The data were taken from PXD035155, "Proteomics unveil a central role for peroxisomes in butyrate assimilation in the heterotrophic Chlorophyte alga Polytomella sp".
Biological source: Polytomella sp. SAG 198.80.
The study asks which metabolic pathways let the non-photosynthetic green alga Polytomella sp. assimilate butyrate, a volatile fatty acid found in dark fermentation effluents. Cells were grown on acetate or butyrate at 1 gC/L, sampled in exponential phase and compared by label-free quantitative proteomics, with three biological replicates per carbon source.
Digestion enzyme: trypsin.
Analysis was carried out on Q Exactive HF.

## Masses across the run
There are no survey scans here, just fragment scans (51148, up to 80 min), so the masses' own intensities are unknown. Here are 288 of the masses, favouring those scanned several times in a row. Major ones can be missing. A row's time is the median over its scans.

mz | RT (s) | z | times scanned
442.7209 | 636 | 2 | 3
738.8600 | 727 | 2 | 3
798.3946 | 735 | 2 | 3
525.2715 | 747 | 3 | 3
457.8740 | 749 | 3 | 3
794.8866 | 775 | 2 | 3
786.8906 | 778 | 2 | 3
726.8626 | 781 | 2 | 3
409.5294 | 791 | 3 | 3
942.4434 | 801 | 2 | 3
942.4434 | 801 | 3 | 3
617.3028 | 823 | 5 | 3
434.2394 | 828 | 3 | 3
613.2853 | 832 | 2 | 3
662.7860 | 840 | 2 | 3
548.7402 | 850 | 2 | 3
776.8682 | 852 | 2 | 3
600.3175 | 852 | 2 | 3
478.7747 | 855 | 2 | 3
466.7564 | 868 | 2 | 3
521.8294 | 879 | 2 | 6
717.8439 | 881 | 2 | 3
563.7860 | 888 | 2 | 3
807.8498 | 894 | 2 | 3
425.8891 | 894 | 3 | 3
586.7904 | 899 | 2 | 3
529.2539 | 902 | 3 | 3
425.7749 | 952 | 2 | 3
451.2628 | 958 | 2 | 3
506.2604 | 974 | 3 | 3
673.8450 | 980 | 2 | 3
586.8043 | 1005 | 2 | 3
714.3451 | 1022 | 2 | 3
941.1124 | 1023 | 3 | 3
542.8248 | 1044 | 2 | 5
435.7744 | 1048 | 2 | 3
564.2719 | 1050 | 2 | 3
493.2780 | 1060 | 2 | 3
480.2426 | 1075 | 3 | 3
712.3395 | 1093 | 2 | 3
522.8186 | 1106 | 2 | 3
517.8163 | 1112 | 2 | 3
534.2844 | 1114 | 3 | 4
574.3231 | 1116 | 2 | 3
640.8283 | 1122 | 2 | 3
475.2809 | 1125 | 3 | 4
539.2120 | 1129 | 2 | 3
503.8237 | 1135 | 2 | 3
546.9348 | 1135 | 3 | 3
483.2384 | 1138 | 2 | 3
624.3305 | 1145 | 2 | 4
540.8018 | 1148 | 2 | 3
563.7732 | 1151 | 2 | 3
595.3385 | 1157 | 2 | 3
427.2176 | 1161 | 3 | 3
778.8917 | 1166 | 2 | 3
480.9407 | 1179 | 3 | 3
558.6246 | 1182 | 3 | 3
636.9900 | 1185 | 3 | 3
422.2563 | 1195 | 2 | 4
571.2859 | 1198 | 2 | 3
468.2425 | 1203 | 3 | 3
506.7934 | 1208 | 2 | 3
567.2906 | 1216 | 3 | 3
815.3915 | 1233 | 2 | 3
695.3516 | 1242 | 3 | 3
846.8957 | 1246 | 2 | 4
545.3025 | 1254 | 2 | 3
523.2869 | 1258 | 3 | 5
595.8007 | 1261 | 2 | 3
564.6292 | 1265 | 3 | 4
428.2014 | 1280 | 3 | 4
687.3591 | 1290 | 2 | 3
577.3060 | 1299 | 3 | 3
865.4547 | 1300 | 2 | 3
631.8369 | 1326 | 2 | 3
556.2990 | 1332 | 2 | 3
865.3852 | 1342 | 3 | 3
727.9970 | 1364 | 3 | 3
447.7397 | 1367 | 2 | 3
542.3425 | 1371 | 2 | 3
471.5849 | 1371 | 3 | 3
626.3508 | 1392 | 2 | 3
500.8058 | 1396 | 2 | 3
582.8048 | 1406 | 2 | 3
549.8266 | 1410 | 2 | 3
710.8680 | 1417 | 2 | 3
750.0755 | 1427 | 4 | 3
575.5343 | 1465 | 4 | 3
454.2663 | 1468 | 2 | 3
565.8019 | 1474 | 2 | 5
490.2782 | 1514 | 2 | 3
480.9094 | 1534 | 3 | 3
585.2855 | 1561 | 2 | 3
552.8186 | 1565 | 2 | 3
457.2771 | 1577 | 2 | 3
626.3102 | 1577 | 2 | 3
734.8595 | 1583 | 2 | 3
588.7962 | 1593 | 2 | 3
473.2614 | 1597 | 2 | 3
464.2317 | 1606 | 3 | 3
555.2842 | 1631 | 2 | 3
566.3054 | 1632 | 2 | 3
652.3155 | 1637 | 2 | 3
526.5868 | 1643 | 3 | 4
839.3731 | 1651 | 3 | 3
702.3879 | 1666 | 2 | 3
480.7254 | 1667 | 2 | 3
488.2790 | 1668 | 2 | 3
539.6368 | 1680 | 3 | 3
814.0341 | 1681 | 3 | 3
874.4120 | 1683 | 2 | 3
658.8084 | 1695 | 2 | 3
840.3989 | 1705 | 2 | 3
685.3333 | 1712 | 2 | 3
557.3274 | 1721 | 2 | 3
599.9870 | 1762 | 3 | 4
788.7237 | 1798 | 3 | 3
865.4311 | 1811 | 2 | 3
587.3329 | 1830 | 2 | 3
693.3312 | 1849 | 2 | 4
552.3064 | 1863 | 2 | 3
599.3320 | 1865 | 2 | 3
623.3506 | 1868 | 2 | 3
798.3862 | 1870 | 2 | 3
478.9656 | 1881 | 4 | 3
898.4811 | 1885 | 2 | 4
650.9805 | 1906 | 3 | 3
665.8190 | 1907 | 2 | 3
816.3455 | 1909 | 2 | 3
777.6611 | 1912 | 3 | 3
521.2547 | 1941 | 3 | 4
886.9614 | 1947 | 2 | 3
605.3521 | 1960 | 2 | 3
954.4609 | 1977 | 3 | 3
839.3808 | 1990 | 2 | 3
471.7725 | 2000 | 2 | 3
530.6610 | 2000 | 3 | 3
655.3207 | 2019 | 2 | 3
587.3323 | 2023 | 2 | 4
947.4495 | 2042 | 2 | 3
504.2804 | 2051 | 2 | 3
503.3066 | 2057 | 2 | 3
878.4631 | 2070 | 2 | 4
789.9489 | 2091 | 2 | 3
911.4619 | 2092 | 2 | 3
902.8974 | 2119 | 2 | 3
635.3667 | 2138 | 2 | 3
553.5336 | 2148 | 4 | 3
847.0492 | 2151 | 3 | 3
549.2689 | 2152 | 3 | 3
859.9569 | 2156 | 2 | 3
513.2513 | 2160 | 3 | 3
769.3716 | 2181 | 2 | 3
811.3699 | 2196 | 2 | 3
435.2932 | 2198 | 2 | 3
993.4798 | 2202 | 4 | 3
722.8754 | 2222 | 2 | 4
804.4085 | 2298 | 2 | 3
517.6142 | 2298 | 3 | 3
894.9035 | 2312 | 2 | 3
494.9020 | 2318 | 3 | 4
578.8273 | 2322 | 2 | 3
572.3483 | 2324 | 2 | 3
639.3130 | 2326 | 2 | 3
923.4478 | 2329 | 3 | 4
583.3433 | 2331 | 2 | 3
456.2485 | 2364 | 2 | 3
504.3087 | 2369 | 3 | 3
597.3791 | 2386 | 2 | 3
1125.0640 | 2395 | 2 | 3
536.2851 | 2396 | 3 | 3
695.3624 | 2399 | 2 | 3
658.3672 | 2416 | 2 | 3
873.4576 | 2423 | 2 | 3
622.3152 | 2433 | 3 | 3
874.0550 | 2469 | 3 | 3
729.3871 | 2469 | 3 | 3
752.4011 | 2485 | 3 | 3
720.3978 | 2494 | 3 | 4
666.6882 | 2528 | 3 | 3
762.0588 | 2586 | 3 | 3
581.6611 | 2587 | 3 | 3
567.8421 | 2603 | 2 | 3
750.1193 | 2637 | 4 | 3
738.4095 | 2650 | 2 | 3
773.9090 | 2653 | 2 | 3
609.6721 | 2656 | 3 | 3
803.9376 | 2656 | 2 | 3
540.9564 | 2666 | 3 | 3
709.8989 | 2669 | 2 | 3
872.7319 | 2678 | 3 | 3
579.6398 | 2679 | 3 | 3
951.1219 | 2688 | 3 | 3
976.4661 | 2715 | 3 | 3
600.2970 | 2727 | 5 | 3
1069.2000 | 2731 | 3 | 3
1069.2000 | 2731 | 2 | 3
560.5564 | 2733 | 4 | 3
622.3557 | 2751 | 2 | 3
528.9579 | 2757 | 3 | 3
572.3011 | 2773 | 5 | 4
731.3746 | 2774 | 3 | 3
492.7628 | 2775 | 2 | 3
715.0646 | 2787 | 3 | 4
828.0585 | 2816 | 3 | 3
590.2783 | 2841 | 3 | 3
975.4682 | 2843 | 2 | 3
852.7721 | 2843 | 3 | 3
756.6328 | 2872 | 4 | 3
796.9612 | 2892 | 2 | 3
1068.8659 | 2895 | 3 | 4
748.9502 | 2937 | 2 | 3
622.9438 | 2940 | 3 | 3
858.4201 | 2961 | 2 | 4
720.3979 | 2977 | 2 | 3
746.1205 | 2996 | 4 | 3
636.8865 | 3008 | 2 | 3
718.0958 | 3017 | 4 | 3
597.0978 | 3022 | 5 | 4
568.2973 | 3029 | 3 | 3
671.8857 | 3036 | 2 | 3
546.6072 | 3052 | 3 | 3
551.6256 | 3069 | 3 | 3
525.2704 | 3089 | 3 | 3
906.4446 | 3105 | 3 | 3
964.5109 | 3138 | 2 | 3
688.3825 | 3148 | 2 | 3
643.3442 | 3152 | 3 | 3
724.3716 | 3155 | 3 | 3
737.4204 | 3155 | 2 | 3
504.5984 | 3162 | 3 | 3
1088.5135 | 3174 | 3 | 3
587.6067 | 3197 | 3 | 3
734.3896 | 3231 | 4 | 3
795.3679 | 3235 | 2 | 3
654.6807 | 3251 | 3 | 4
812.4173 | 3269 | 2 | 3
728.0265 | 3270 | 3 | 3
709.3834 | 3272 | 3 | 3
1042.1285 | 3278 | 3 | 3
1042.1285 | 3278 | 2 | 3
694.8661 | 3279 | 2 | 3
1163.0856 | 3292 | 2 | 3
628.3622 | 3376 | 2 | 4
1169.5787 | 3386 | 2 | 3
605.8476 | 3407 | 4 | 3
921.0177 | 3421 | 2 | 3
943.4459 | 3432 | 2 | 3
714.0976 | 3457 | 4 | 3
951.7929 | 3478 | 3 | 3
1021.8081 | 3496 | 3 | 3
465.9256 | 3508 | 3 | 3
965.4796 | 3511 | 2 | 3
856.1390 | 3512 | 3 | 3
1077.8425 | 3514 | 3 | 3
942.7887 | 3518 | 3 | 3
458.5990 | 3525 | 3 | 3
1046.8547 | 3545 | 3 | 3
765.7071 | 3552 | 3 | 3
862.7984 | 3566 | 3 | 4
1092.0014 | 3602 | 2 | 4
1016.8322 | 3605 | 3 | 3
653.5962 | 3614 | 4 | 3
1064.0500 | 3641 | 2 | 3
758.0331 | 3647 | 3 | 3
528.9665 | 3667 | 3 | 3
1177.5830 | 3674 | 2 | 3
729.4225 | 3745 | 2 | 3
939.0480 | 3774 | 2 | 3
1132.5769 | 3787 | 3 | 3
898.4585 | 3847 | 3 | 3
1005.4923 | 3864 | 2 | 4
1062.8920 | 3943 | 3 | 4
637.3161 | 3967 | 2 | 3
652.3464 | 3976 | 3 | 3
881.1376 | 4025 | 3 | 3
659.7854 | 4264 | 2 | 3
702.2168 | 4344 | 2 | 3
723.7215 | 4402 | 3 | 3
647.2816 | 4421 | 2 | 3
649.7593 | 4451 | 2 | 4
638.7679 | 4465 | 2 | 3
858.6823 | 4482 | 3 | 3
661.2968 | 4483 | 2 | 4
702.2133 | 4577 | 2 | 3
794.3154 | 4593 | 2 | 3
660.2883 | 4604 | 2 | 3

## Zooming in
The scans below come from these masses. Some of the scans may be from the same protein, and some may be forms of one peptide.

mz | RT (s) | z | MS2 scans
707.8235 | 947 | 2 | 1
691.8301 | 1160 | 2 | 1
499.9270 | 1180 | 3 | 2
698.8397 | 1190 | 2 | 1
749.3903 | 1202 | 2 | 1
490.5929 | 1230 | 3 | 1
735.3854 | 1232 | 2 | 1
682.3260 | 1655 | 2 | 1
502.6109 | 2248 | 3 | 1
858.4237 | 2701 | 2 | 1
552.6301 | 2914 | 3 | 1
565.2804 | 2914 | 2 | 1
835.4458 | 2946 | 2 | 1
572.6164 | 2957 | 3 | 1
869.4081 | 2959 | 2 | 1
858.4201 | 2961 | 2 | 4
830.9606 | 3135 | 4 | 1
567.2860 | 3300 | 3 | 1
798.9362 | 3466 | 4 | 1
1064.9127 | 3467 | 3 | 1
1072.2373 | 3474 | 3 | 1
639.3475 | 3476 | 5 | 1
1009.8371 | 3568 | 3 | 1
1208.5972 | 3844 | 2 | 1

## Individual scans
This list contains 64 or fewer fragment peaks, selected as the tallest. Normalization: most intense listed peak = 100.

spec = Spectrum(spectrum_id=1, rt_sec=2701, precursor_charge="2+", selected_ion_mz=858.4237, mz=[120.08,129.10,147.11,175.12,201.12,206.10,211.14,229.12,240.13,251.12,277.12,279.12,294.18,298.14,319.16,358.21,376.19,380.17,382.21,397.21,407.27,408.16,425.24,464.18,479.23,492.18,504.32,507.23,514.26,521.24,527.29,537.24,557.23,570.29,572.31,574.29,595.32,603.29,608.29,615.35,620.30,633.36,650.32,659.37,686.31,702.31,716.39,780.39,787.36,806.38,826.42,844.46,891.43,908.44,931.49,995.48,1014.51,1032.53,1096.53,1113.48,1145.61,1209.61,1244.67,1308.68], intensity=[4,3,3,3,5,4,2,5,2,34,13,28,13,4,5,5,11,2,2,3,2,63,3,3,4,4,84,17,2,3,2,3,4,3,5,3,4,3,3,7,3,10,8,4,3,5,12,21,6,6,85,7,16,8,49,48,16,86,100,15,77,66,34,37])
Top hit: MFEVLTSQM(ox)EPLFK (confident)
Protein: Plastid triose phosphate isomerase (A6XGS7, Polytomella parva)
Fragment matches:
120.08  imm. F
129.10  y1-H2O
147.11  y1
201.12  internal EV-CO
211.14  internal PL
229.12  internal EV
251.12  a2
277.12  internal FE
279.12  b2
294.18  y2
358.21  internal PLF
376.19  internal FEV
380.17  a3
407.27  y3
408.16  b3
464.18  internal TSQM(ox)
479.23  a4
492.18  internal SQM(ox)E
504.32  y4
507.23  b4
615.35  y5-H2O
620.30  b5
633.36  y5
716.39  y6-CH4SO
780.39  y6
826.42  parent-CH4SO²⁺
891.43  y7-NH3
908.44  y7
931.49  y8-CH4SO
995.48  y8
1032.53  y9-CH4SO
1096.53  y9
1145.61  y10-CH4SO
1209.61  y10
1308.68  y11

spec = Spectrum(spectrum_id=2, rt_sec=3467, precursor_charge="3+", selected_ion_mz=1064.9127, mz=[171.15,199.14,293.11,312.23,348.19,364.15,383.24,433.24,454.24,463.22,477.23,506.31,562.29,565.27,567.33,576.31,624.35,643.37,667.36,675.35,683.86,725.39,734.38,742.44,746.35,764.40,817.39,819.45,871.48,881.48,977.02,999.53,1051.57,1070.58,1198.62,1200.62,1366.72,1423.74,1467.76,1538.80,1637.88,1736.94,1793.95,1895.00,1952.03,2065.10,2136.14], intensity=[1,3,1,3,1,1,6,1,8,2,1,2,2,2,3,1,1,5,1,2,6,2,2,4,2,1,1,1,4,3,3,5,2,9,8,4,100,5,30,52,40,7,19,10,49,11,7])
Top hit: VVIAYEPVWAIGTGVVATPAQAQEVHAFLR (confident)
Protein: Plastid triose phosphate isomerase (A6XGS7, Polytomella parva)
Fragment matches:
171.15  a2
199.14  b2
293.11  internal YE
312.23  b3
348.19  internal IAY
364.15  internal AYE
454.24  internal PVWA
477.23  internal IAYE
506.31  y4
567.33  internal PVWAI
624.35  internal PVWAIG
643.37  y5
675.35  y12-NH3²⁺
683.86  y12²⁺
725.39  y13-H2O²⁺
734.38  y13²⁺
742.44  y6
819.45  y15²⁺
871.48  b8
999.53  y8
1070.58  y9
1198.62  y10
1366.72  y12
1467.76  y13
1538.80  y14
1637.88  y15
1736.94  y16
1793.95  y17
1895.00  y18
1952.03  y19
2065.10  y20
2136.14  y21

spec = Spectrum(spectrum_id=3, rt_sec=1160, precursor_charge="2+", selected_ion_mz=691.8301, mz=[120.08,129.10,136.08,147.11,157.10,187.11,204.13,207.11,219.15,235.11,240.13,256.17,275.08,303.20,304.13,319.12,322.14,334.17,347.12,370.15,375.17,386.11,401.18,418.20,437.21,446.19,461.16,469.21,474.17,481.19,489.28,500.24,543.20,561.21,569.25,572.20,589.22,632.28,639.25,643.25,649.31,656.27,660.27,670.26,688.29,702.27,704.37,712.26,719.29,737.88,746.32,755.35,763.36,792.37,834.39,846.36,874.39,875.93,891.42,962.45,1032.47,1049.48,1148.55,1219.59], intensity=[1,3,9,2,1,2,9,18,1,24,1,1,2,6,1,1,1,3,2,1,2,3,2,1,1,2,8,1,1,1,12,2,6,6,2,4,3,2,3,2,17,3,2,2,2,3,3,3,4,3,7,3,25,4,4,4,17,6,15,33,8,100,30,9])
Top hit: YAVSAQNC(cam)WVGK (confident)
Protein: Plastid triose phosphate isomerase (A6XGS7, Polytomella parva)
Fragment matches:
129.10  y1-H2O
136.08  imm. Y
147.11  y1
157.10  internal VG
187.11  y2-NH3
204.13  y2
207.11  a2
235.11  b2
275.08  internal NC(cam)
303.20  y3
319.12  internal C(cam)W-CO
334.17  b3
347.12  internal C(cam)W
401.18  internal SAQN
446.19  internal C(cam)WV
461.16  internal NC(cam)W
489.28  y4
589.22  internal QNC(cam)W
649.31  y5
763.36  y6
874.39  y7-NH3
891.42  y7
962.45  y8
1032.47  y9-NH3
1049.48  y9
1148.55  y10
1219.59  y11

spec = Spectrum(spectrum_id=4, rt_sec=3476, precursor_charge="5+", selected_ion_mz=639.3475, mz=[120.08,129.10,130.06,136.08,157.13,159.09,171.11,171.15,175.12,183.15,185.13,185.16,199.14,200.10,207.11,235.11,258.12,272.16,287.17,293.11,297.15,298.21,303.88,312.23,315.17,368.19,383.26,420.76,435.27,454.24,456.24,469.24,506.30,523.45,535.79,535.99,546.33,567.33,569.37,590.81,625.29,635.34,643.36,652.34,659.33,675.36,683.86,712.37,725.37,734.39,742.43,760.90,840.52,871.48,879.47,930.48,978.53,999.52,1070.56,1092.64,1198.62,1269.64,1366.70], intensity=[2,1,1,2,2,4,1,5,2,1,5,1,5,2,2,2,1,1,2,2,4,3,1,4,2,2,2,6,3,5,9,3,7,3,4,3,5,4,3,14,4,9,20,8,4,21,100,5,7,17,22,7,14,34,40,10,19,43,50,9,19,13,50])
Same neutral mass as scan 2, in a different charge state and at about the same time. The peaks in common include scan 2's y5, y6, y8, y9, y10, y12, y12²⁺ and y13²⁺.
Top hit: VVIAYEPVWAIGTGVVATPAQAQEVHAFLR (confident)
Protein: Plastid triose phosphate isomerase (A6XGS7, Polytomella parva)
Fragment matches:
120.08  imm. F
136.08  imm. Y
157.13  internal IA-CO
159.09  imm. W
171.11  internal IG
171.15  a2
175.12  y1
185.13  internal IA
199.14  b2
200.10  internal AQ
207.11  internal AY-CO
235.11  internal AY
258.12  internal WA
272.16  internal IGT
293.11  internal YE
297.15  internal PAQ
312.23  b3
315.17  internal GTGV
368.19  internal PAQA
383.26  b4
435.27  y3
454.24  internal PVWA
456.24  y12³⁺
506.30  y4
535.79  y9²⁺
546.33  b5
590.81  y10-H2O²⁺
625.29  internal PAQAQE
635.34  y11²⁺
643.36  y5
675.36  y12-NH3²⁺
683.86  y12²⁺
725.37  y13-H2O²⁺
734.39  y13²⁺
742.43  y6
760.90  y14-H2O²⁺
871.48  b8
999.52  y8
1070.56  y9
1198.62  y10
1269.64  y11
1366.70  y12

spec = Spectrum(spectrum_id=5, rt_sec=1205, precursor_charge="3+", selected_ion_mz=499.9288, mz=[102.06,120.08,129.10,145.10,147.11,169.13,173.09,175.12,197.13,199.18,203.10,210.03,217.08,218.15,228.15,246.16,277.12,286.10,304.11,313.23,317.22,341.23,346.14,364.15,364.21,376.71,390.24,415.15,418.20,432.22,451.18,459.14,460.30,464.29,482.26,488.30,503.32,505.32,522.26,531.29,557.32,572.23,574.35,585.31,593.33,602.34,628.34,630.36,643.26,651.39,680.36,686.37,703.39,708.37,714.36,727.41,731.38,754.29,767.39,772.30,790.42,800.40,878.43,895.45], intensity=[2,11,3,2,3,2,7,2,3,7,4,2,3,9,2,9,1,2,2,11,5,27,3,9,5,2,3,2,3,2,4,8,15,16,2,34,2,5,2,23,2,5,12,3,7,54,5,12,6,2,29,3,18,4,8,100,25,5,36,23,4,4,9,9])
Top hit: RAIFNESSEFVAK (confident)
Protein: Plastid triose phosphate isomerase (A6XGS7, Polytomella parva)
Fragment matches:
102.06  imm. E
120.08  imm. F
129.10  y1-H2O
147.11  y1
217.08  internal ES
218.15  y2
228.15  b2
277.12  internal EF
286.10  internal ESS-H2O
304.11  internal ESS
313.23  a3
317.22  y3
341.23  b3
346.14  internal SEF-H2O
364.15  internal SEF
451.18  internal SSEF
460.30  a4
464.29  y4
488.30  b4
574.35  a5
585.31  b5-NH3
593.33  y5
602.34  b5
680.36  y6
703.39  a6
714.36  b6-NH3
731.38  b6
767.39  y7
800.40  b7-H2O
878.43  y8-H2O
Probably co-isolated: TAVPVLGDAR/2 at m/z 499.79, with b2 173.09, y1 175.12, y2 246.16, y4 418.20, y5 531.29, y6 630.36, y7 727.41

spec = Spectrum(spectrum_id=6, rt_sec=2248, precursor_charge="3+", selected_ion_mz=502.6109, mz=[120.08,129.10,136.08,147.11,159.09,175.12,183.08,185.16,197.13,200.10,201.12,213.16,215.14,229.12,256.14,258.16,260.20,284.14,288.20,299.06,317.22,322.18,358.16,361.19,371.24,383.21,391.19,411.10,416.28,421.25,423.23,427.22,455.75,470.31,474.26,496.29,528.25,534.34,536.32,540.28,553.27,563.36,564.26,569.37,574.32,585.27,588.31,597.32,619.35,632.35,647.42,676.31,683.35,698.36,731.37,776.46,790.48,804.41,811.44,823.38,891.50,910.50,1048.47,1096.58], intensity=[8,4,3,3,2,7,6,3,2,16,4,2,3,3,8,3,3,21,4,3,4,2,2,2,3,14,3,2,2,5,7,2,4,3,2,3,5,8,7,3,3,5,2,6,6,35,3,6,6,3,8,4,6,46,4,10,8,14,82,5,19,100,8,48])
Top hit: AQIPWVILGHSER (confident)
Protein: Plastid triose phosphate isomerase (A6XGS7, Polytomella parva)
Fragment matches:
159.09  imm. W
175.12  y1
183.08  b2-NH3
185.16  internal VI-CO
200.10  b2
213.16  internal VI
284.14  y5-H2O²⁺
383.21  internal PWV
391.19  y3
421.25  internal ILGH
455.75  y8²⁺
496.29  internal IPWV
528.25  y4
540.28  y9-NH3²⁺
585.27  y5
588.31  y10-H2O²⁺
597.32  y10²⁺
698.36  y6
811.44  y7
910.50  y8
1096.58  y9

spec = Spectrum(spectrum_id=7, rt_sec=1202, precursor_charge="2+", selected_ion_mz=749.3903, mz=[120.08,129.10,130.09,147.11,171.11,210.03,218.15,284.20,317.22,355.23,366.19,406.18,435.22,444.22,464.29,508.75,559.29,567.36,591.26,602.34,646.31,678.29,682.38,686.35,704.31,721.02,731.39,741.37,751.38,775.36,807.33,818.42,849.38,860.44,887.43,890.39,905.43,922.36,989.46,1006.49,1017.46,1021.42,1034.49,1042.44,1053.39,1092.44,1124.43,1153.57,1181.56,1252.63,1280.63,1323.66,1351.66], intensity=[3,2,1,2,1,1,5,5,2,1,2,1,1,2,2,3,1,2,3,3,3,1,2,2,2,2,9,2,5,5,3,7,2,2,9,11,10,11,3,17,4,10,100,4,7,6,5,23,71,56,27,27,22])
The same neutral mass as scan 5, at another charge and at about the same time. Recurring here: scan 5's b5, b6, y1, y2, y3 and y4.
Top hit: RAIFNESSEFVAK (confident)
Protein: Plastid triose phosphate isomerase (A6XGS7, Polytomella parva)
Fragment matches:
120.08  imm. F
129.10  y1-H2O
130.09  y1-NH3
147.11  y1
171.11  internal VA
218.15  y2
317.22  y3
366.19  b6²⁺
444.22  b8-H2O²⁺
464.29  y4
508.75  b9-H2O²⁺
602.34  b5
731.39  b6
818.42  b7
887.43  b8-H2O
1006.49  a9
1017.46  b9-NH3
1034.49  b9
1181.56  b10
1252.63  y11-H2O
1280.63  b11
1323.66  y12-H2O
1351.66  b12

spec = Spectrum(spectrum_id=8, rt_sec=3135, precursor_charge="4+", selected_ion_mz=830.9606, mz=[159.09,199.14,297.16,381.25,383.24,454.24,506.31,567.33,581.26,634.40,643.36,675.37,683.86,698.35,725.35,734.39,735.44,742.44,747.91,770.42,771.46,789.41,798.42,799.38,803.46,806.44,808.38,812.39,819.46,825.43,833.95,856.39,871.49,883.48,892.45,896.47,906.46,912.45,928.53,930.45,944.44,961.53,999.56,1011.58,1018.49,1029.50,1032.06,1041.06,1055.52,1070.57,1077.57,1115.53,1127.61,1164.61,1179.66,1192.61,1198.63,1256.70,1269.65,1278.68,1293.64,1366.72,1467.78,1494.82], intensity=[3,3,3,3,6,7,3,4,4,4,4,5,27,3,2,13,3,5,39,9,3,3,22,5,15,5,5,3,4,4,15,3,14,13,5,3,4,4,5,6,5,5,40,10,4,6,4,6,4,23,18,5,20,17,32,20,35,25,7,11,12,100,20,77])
Compared with scan 2, this peptide measures about 128.10 Da heavier. The peaks in common include scan 2's b2 and b8. Shifted by that mass, divided by the ion's charge: that scan's y4 to 634.40 (y5 here), y5 to 771.46 (y6 here), y8 to 1127.61 (y9 here), y12 to 1494.82 (y13 here), y12²⁺ to 747.91 (y13²⁺ here).
Top hit: VVIAYEPVWAIGTGVVATPAQAQEVHAFLRK (probable)
Protein: Plastid triose phosphate isomerase (A6XGS7, Polytomella parva)
Fragment matches:
159.09  imm. W
199.14  b2
297.16  internal PAQ
454.24  internal PVWA
567.33  internal PVWAI
634.40  y5
675.37  b6
747.91  y13²⁺
771.46  y6
789.41  y14-H2O²⁺
798.42  y14²⁺
825.43  y15-NH3²⁺
833.95  y15²⁺
871.49  b8
883.48  y16²⁺
961.53  y18²⁺
999.56  y8
1032.06  y20-NH3²⁺
1127.61  y9
1494.82  y13

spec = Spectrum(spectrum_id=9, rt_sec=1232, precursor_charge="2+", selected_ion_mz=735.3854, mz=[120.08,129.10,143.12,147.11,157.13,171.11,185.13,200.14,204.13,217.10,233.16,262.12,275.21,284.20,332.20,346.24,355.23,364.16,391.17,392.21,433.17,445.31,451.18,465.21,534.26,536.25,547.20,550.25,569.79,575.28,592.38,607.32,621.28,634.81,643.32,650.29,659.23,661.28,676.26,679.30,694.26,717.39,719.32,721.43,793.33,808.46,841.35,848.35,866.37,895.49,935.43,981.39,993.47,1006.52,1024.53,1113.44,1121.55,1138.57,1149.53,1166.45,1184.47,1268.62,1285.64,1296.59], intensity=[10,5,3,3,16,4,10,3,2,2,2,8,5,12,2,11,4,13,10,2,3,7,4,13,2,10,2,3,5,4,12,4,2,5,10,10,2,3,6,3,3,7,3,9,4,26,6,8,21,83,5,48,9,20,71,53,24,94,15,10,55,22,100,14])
Top hit: AIFNESSEFVAKK (confident)
Protein: Plastid triose phosphate isomerase (A6XGS7, Polytomella parva)
Fragment matches:
120.08  imm. F
129.10  y1-H2O
143.12  internal VA-CO
147.11  y1
157.13  a2
171.11  internal VA
185.13  b2
200.14  internal AK
262.12  internal FN
275.21  y2
332.20  b3
346.24  y3
445.31  y4
451.18  internal SSEF
569.79  y10²⁺
575.28  b5
592.38  y5
634.81  y11-NH3²⁺
643.32  y11²⁺
721.43  y6
808.46  y7
895.49  y8
1006.52  y9-H2O
1024.53  y9
1121.55  y10-NH3
1138.57  y10
1268.62  y11-NH3
1285.64  y11

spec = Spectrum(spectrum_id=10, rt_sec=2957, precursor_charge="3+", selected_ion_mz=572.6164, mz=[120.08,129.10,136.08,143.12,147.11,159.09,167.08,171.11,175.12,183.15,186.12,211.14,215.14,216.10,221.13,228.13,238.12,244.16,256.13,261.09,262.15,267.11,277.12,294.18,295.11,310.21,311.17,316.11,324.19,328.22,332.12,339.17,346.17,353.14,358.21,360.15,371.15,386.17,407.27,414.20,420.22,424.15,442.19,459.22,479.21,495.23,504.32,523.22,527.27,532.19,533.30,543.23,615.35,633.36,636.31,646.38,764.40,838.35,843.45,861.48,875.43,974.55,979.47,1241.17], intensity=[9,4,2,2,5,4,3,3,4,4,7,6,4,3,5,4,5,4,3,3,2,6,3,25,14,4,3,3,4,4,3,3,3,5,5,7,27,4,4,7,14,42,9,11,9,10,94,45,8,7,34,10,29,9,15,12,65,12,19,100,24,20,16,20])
The same neutral mass as scan 1, at another charge, but 4 min later. A modification may sit on another residue here, which would move the fragments between the two sites. The peaks in common include scan 1's y1, y2, y3, y4 and y5.
Top hit: M(ox)FEVLTSQMEPLFK (confident)
Protein: Plastid triose phosphate isomerase (A6XGS7, Polytomella parva)
Fragment matches:
120.08  imm. F
129.10  y1-H2O
147.11  y1
183.15  internal PL-CO
211.14  internal PL
215.14  internal LT
216.10  internal SQ
261.09  internal ME
267.11  a2
277.12  internal FE
294.18  y2
295.11  b2
358.21  internal PLF
360.15  b3-CH4SO
407.27  y3
424.15  b3
459.22  b4-CH4SO
495.23  a4
504.32  y4
523.22  b4
615.35  y5-H2O
633.36  y5
636.31  b5
764.40  y6
875.43  y7-NH3
979.47  y8

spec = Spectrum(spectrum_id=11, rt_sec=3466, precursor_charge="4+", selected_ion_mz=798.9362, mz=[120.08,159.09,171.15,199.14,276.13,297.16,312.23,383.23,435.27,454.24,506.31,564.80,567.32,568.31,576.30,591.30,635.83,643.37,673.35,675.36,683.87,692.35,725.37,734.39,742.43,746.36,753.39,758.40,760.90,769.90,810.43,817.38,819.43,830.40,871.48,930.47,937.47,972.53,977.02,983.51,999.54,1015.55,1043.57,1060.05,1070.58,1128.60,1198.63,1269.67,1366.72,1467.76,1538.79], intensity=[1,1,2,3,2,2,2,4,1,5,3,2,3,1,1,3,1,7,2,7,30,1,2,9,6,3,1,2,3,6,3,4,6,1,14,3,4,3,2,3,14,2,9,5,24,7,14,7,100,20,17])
Same neutral mass as scan 2, in a different charge state and at about the same time. The peaks in common include that scan's y9, y10, y12, y12²⁺, y13, y13²⁺, y14 and y15²⁺.
Top hit: VVIAYEPVWAIGTGVVATPAQAQEVHAFLR (confident)
Protein: Plastid triose phosphate isomerase (A6XGS7, Polytomella parva)
Fragment matches:
120.08  imm. F
159.09  imm. W
171.15  a2
199.14  b2
297.16  internal PAQ
312.23  b3
435.27  y3
454.24  internal PVWA
506.31  y4
591.30  y10-NH3²⁺
643.37  y5
675.36  b6
683.87  y12²⁺
725.37  y13-H2O²⁺
734.39  y13²⁺
742.43  y6
760.90  y14-H2O²⁺
769.90  y14²⁺
810.43  y15-H2O²⁺
819.43  y15²⁺
871.48  b8
999.54  y8
1060.05  y21-NH3²⁺
1070.58  y9
1128.60  b10
1198.63  y10
1269.67  y11
1366.72  y12
1467.76  y13
1538.79  y14

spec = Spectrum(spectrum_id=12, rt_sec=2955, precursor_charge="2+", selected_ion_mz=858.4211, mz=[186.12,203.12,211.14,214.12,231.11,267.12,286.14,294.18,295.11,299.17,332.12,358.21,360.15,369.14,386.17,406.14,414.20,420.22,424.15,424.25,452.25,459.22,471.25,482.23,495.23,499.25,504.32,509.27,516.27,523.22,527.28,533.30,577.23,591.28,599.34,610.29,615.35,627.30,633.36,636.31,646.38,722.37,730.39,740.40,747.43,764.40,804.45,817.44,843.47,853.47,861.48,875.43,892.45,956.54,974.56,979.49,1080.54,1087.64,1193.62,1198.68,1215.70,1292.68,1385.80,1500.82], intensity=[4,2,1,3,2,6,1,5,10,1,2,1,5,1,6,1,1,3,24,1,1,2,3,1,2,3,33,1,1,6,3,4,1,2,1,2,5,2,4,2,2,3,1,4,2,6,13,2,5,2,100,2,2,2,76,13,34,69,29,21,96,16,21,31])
The same neutral mass as scan 10, at another charge and at about the same time. Shared peaks include that scan's b2, b3, b4, y2, y4, y5, y6 and y8.
Top hit: M(ox)FEVLTSQMEPLFK (confident)
Protein: Plastid triose phosphate isomerase (A6XGS7, Polytomella parva)
Fragment matches:
231.11  b2-CH4SO
267.12  a2
294.18  y2
295.11  b2
358.21  internal PLF
360.15  b3-CH4SO
406.14  b3-H2O
424.15  b3
459.22  b4-CH4SO
504.32  y4
523.22  b4
615.35  y5-H2O
633.36  y5
764.40  y6
875.43  y7-NH3
892.45  y7
979.49  y8
1080.54  y9
1193.62  y10
1292.68  y11

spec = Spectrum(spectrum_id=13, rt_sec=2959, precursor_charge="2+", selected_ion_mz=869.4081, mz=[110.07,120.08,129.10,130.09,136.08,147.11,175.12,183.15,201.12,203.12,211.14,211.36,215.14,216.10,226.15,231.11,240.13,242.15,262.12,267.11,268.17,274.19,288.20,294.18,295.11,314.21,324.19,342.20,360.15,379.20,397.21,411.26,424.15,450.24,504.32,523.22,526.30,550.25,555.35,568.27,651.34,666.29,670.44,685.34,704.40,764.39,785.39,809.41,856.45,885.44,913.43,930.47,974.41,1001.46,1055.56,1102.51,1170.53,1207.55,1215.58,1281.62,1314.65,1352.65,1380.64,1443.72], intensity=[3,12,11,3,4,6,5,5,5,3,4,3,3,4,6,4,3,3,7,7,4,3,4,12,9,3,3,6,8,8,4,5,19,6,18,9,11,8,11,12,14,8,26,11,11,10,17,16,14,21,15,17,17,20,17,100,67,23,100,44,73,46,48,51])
Top hit: unassigned

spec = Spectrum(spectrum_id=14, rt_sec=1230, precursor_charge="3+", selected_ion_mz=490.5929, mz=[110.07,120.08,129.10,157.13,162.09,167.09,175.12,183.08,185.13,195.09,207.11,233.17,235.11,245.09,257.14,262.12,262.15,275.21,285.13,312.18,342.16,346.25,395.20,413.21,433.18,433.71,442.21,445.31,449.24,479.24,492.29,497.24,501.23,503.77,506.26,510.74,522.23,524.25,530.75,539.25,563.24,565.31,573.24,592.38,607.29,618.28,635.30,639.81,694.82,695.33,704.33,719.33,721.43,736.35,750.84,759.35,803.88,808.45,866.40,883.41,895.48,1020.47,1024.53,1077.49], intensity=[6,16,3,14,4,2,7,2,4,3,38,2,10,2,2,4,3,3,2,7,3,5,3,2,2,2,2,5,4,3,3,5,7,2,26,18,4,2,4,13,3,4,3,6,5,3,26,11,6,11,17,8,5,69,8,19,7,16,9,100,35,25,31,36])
The same neutral mass as scan 9, in a different charge state and at about the same time. The peaks in common include scan 9's y2, y3, y4, y5, y6, y7, y8 and y9.
Top hit: AIFNESSEFVAKK (confident)
Protein: Plastid triose phosphate isomerase (A6XGS7, Polytomella parva)
Fragment matches:
120.08  imm. F
129.10  y1-H2O
157.13  a2
185.13  b2
275.21  y2
346.25  y3
445.31  y4
503.77  y9-H2O²⁺
592.38  y5
721.43  y6
808.45  y7
895.48  y8
1024.53  y9

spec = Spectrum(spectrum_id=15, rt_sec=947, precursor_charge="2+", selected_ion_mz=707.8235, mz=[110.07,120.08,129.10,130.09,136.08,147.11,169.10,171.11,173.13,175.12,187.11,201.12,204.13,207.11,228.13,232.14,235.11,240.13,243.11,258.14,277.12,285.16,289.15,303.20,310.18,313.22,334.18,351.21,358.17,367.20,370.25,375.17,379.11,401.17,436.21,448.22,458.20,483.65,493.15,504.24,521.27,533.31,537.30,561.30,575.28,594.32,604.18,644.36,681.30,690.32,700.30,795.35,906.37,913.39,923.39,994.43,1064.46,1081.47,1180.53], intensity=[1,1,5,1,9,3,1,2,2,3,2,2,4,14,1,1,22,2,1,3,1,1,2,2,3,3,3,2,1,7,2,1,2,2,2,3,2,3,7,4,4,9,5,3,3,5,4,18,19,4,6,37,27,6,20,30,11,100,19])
Against scan 3, the neutral mass is about 31.99 Da heavier. The peaks in common include that scan's b2, b3, y1, y2 and y3. Moved by the same mass: scan 3's y4 to 521.27, y5 to 681.30, y6 to 795.35, y7 to 923.39, y8 to 994.43.
Top hit: YAVSAQNC(cam)W(diox)VGK (probable)
Protein: Plastid triose phosphate isomerase (A6XGS7, Polytomella parva)
Fragment matches:
129.10  y1-H2O
130.09  y1-NH3
136.08  imm. Y
147.11  y1
171.11  internal AV
187.11  y2-NH3
204.13  y2
207.11  a2
235.11  b2
240.13  internal AVS-H2O
243.11  internal QN
258.14  internal AVS
303.20  y3
334.18  b3
375.17  internal W(diox)VG
379.11  internal C(cam)W(diox)
401.17  internal SAQN
493.15  internal NC(cam)W(diox)
504.24  y4-NH3
521.27  y4
681.30  y5
795.35  y6
906.37  y7-NH3
923.39  y7
994.43  y8
1081.47  y9
1180.53  y10

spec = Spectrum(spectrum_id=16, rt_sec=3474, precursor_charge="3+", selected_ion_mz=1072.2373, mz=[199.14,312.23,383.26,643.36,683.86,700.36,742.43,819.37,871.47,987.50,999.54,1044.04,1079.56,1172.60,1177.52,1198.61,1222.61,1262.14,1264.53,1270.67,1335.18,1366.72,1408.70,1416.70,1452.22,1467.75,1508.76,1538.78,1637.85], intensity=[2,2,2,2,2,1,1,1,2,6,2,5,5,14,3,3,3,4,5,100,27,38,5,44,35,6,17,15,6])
Top hit: unassigned

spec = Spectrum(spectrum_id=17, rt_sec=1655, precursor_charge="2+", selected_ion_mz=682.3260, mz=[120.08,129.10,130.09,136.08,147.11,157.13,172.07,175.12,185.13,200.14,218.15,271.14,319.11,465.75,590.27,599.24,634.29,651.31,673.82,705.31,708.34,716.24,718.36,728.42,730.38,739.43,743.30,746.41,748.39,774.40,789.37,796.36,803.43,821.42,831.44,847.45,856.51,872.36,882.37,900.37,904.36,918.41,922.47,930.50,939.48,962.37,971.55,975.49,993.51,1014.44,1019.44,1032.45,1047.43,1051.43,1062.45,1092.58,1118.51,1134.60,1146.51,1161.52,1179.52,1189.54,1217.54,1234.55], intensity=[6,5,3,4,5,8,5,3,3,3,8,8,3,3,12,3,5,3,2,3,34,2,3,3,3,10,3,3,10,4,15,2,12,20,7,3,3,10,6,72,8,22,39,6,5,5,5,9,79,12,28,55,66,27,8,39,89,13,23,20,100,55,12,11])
Against scan 9, this peptide measures about 106.12 Da lighter. Recurring here: that scan's b2 and y1. Shifted by that mass, divided by the ion's charge: scan 9's y8 to 789.37 (y7 here), y9 to 918.41 (y8 here), y10 to 1032.45 (y9 here), y11 to 1179.52 (y10 here), y11²⁺ to 590.27 (y10²⁺ here).
Top hit: AIFNESSEFVAK plus a sodium ion in place of a proton (+21.982 Da), site not determined (probable)
Protein: Plastid triose phosphate isomerase (A6XGS7, Polytomella parva)
Fragment matches:
120.08  imm. F
129.10  y1-H2O
130.09  y1-NH3
147.11  y1
157.13  a2
185.13  b2
200.14  y2-H2O
218.15  y2
590.27  y10²⁺
789.37  y7
900.37  b8
918.41  y8
1019.44  a9
1032.45  y9
1047.43  b9
1118.51  a10
1146.51  b10
1161.52  y10-H2O
1179.52  y10
1189.54  a11
1217.54  b11

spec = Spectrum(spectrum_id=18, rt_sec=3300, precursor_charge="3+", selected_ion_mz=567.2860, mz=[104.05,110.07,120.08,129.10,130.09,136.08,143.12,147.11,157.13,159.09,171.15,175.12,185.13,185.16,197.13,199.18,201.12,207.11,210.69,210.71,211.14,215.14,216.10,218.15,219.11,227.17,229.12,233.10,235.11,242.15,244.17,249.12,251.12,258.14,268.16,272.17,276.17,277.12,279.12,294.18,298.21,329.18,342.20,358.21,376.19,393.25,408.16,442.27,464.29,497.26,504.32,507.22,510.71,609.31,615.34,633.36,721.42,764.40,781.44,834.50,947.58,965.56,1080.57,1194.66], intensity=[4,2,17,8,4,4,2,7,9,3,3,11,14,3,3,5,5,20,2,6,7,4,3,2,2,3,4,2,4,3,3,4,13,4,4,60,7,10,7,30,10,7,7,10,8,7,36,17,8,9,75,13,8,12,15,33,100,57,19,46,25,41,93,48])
Compared with scan 10, this peptide measures about 15.99 Da lighter. The peaks in common include scan 10's y1, y2, y4, y5 and y6. Moved by the same mass: that scan's b2 to 279.12, b3 to 408.16, b4 to 507.22.
Top hit: MFEVLTSQMEPLFK (confident)
Protein: Plastid triose phosphate isomerase (A6XGS7, Polytomella parva)
Fragment matches:
104.05  imm. M
120.08  imm. F
129.10  y1-H2O
130.09  y1-NH3
147.11  y1
251.12  a2
276.17  y2-H2O
279.12  b2
294.18  y2
342.20  internal EVL
358.21  internal PLF
376.19  internal FEV
408.16  b3
504.32  y4
507.22  b4
633.36  y5
764.40  y6

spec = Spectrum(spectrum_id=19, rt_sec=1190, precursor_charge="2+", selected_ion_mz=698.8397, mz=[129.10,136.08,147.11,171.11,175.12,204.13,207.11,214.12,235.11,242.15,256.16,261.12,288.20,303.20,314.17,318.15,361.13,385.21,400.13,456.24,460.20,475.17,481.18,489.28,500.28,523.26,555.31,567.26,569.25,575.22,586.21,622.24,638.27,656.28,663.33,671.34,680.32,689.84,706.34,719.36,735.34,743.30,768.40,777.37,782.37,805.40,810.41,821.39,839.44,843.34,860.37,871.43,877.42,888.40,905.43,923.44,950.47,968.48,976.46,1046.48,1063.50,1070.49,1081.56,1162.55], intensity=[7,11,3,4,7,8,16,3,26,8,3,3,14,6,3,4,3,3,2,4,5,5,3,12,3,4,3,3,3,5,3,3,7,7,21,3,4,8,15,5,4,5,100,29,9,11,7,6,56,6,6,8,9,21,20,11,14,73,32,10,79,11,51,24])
Relative to scan 3, the neutral mass is about 14.02 Da heavier. Shared peaks include scan 3's b2, y1, y2, y3 and y4. Moved by the same mass: scan 3's y5 to 663.33, y6 to 777.37, y7 to 905.43, y8 to 976.46, y9 to 1063.50.
Top hit: YAVSAQNC(pam)WVGK (probable)
Protein: Plastid triose phosphate isomerase (A6XGS7, Polytomella parva)
Fragment matches:
129.10  y1-H2O
136.08  imm. Y
147.11  y1
204.13  y2
207.11  a2
235.11  b2
303.20  y3
460.20  internal C(pam)WV
475.17  internal NC(pam)W
489.28  y4
663.33  y5
689.84  parent-H2O²⁺
777.37  y6
888.40  y7-NH3
905.43  y7
976.46  y8
1046.48  y9-NH3
1063.50  y9
1162.55  y10

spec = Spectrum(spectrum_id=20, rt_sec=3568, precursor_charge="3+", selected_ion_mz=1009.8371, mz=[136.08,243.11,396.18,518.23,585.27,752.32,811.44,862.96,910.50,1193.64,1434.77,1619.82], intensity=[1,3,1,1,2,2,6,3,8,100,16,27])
Compared with scan 6, the neutral mass is about 1521.68 Da heavier. The peaks in common include scan 6's y5, y7 and y8.
Top hit: NGAYTGEVSADMLVNAQIPWVILGHSER (possible)
Protein: Plastid triose phosphate isomerase (A6XGS7, Polytomella parva), if the peptide is right
Fragment matches:
136.08  imm. Y
243.11  b3
585.27  y5
811.44  y7
910.50  y8
1193.64  y10
1434.77  y12

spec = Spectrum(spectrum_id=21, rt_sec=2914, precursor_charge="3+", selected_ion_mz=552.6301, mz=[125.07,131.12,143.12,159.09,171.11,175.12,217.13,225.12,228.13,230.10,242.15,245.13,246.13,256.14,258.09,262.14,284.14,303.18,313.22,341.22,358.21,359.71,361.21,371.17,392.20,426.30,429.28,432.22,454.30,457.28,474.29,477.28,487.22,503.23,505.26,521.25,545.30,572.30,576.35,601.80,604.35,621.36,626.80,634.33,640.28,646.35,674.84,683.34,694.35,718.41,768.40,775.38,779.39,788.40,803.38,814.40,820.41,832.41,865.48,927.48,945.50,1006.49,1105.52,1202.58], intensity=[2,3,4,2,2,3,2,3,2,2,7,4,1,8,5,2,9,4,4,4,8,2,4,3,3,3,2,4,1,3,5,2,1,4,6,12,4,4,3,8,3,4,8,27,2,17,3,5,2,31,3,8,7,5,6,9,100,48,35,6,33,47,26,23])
Top hit: GLGIIPC(cam)IGETLEQR (confident)
Protein: Plastid triose phosphate isomerase (A6XGS7, Polytomella parva)
Fragment matches:
143.12  a2
171.11  b2
175.12  y1
228.13  b3
303.18  y2
313.22  a4
341.22  b4
371.17  internal IPC(cam)
426.30  a5
432.22  y3
454.30  b5
545.30  y4
601.80  y10²⁺
646.35  y5
775.38  y6
814.40  y7-H2O
832.41  y7
927.48  y8-H2O
945.50  y8
1105.52  y9
1202.58  y10

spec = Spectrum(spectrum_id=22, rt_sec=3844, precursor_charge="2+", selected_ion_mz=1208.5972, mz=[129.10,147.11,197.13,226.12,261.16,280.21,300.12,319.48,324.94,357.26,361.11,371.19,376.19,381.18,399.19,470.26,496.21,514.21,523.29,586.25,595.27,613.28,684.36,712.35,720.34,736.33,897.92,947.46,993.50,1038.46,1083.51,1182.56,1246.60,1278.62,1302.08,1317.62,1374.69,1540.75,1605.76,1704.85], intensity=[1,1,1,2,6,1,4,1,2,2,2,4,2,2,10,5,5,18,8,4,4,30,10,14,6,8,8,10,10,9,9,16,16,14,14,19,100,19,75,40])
Top hit: VPSDVDVVC(cam)APPFLFLDYVNK plus a sodium ion in place of a proton (+21.982 Da), site not determined (unlikely)
Protein: Plastid triose phosphate isomerase (A6XGS7, Polytomella parva), if the peptide is right
Fragment matches:
129.10  y1-H2O
147.11  y1
197.13  b2
261.16  y2
300.12  internal PSD
371.19  a4
381.18  b4-H2O
399.19  b4
514.21  internal PSDVD
523.29  y4
595.27  b6-H2O
613.28  b6
684.36  a7
712.35  b7
1704.85  y14

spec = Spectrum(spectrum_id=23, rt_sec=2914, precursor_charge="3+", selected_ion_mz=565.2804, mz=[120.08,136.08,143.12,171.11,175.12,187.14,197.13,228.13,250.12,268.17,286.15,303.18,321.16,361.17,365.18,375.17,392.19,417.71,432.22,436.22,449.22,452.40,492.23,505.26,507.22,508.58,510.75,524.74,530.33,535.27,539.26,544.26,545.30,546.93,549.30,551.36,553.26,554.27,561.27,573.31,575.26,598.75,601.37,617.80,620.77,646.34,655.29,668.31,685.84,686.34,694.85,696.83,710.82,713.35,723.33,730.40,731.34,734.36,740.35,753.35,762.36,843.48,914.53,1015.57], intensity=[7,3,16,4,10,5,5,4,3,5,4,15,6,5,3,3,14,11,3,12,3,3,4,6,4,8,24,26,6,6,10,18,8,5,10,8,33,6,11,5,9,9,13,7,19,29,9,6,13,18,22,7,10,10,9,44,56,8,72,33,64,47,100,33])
Relative to scan 21, this peptide measures about 37.95 Da heavier. Shared peaks include that scan's b2, b3, y1, y2, y3, y4 and y5. Shifted by that mass, divided by the ion's charge: scan 21's y10²⁺ to 620.77.
Top hit: GLGIIPC(cam)IGETLEQR + a calcium ion in place of two protons (+37.947 Da) (site open) (probable)
Protein: Plastid triose phosphate isomerase (A6XGS7, Polytomella parva)
Fragment matches:
143.12  a2
171.11  b2
175.12  y1
228.13  b3
286.15  y2-NH3
303.18  y2
432.22  y3
492.23  y8²⁺
545.30  y4
551.36  b6
620.77  y10²⁺
646.34  y5
668.31  y11-H2O²⁺
753.35  y13-H2O²⁺
762.36  y13²⁺

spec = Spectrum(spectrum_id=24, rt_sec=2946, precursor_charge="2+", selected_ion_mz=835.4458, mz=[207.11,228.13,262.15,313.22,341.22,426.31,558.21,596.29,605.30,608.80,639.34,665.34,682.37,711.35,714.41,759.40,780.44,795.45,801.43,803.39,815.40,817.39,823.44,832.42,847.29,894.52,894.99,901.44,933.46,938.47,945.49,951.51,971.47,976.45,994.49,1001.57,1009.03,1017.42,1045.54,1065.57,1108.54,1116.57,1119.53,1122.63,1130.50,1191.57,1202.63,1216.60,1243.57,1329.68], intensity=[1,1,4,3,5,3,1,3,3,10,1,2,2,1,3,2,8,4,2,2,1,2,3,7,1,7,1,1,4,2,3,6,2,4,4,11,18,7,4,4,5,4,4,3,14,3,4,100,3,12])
Top hit: GLGIIPC(pam)IGETLEQR (possible)
Protein: Plastid triose phosphate isomerase (A6XGS7, Polytomella parva), if the peptide is right
Fragment matches:
228.13  b3
313.22  a4
341.22  b4
608.80  y10²⁺
665.34  y11²⁺
815.40  y7-NH3
832.42  y7
945.49  y8
1119.53  y9
1216.60  y10
1329.68  y11

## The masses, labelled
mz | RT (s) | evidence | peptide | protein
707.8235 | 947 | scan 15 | YAVSAQNC(cam)W(diox)VGK | Plastid triose phosphate isomerase (A6XGS7)
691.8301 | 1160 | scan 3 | YAVSAQNC(cam)WVGK | Plastid triose phosphate isomerase (A6XGS7)
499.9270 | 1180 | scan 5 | RAIFNESSEFVAK | Plastid triose phosphate isomerase (A6XGS7)
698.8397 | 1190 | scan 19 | YAVSAQNC(pam)WVGK | Plastid triose phosphate isomerase (A6XGS7)
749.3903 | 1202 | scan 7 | RAIFNESSEFVAK | Plastid triose phosphate isomerase (A6XGS7)
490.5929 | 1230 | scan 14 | AIFNESSEFVAKK | Plastid triose phosphate isomerase (A6XGS7)
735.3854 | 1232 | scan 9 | AIFNESSEFVAKK | Plastid triose phosphate isomerase (A6XGS7)
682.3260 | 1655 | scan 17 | AIFNESSEFVAK with a sodium ion in place of a proton (+21.982 Da) (unlocalised) | Plastid triose phosphate isomerase (A6XGS7)
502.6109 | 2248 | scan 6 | AQIPWVILGHSER | Plastid triose phosphate isomerase (A6XGS7)
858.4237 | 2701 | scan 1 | MFEVLTSQM(ox)EPLFK | Plastid triose phosphate isomerase (A6XGS7)
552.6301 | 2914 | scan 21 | GLGIIPC(cam)IGETLEQR | Plastid triose phosphate isomerase (A6XGS7)
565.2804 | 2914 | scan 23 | GLGIIPC(cam)IGETLEQR with a calcium ion in place of two protons (+37.947 Da) (unlocalised) | Plastid triose phosphate isomerase (A6XGS7)
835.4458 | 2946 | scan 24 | GLGIIPC(pam)IGETLEQR (only a guess) | Plastid triose phosphate isomerase (A6XGS7), if the peptide is right
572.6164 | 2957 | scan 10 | M(ox)FEVLTSQMEPLFK | Plastid triose phosphate isomerase (A6XGS7)
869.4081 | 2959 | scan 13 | unassigned | -
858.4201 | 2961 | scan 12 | M(ox)FEVLTSQMEPLFK | Plastid triose phosphate isomerase (A6XGS7)
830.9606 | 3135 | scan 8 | VVIAYEPVWAIGTGVVATPAQAQEVHAFLRK | Plastid triose phosphate isomerase (A6XGS7)
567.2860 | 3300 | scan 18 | MFEVLTSQMEPLFK | Plastid triose phosphate isomerase (A6XGS7)
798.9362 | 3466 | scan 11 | VVIAYEPVWAIGTGVVATPAQAQEVHAFLR | Plastid triose phosphate isomerase (A6XGS7)
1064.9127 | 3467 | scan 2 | VVIAYEPVWAIGTGVVATPAQAQEVHAFLR | Plastid triose phosphate isomerase (A6XGS7)
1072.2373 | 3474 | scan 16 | unassigned | -
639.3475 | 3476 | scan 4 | VVIAYEPVWAIGTGVVATPAQAQEVHAFLR | Plastid triose phosphate isomerase (A6XGS7)
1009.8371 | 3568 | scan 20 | NGAYTGEVSADMLVNAQIPWVILGHSER (uncertain) | Plastid triose phosphate isomerase (A6XGS7), if the peptide is right
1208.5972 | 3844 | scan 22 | VPSDVDVVC(cam)APPFLFLDYVNK with a sodium ion in place of a proton (+21.982 Da); the site is not settled (only a guess) | Plastid triose phosphate isomerase (A6XGS7), if the peptide is right

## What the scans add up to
- Scans 1, 2, 3, 4, 5, 6, 7, 8, 9, 10, 11, 12, 14, 15, 17, 18, 19, 21 and 23: 9 peptides of Plastid triose phosphate isomerase (A6XGS7, Polytomella parva). These scans cover residues 93-104, 120-146, 154-168, 173-186 and 194-224 of its 226 residues. Scans 20, 22 and 24 may belong here too.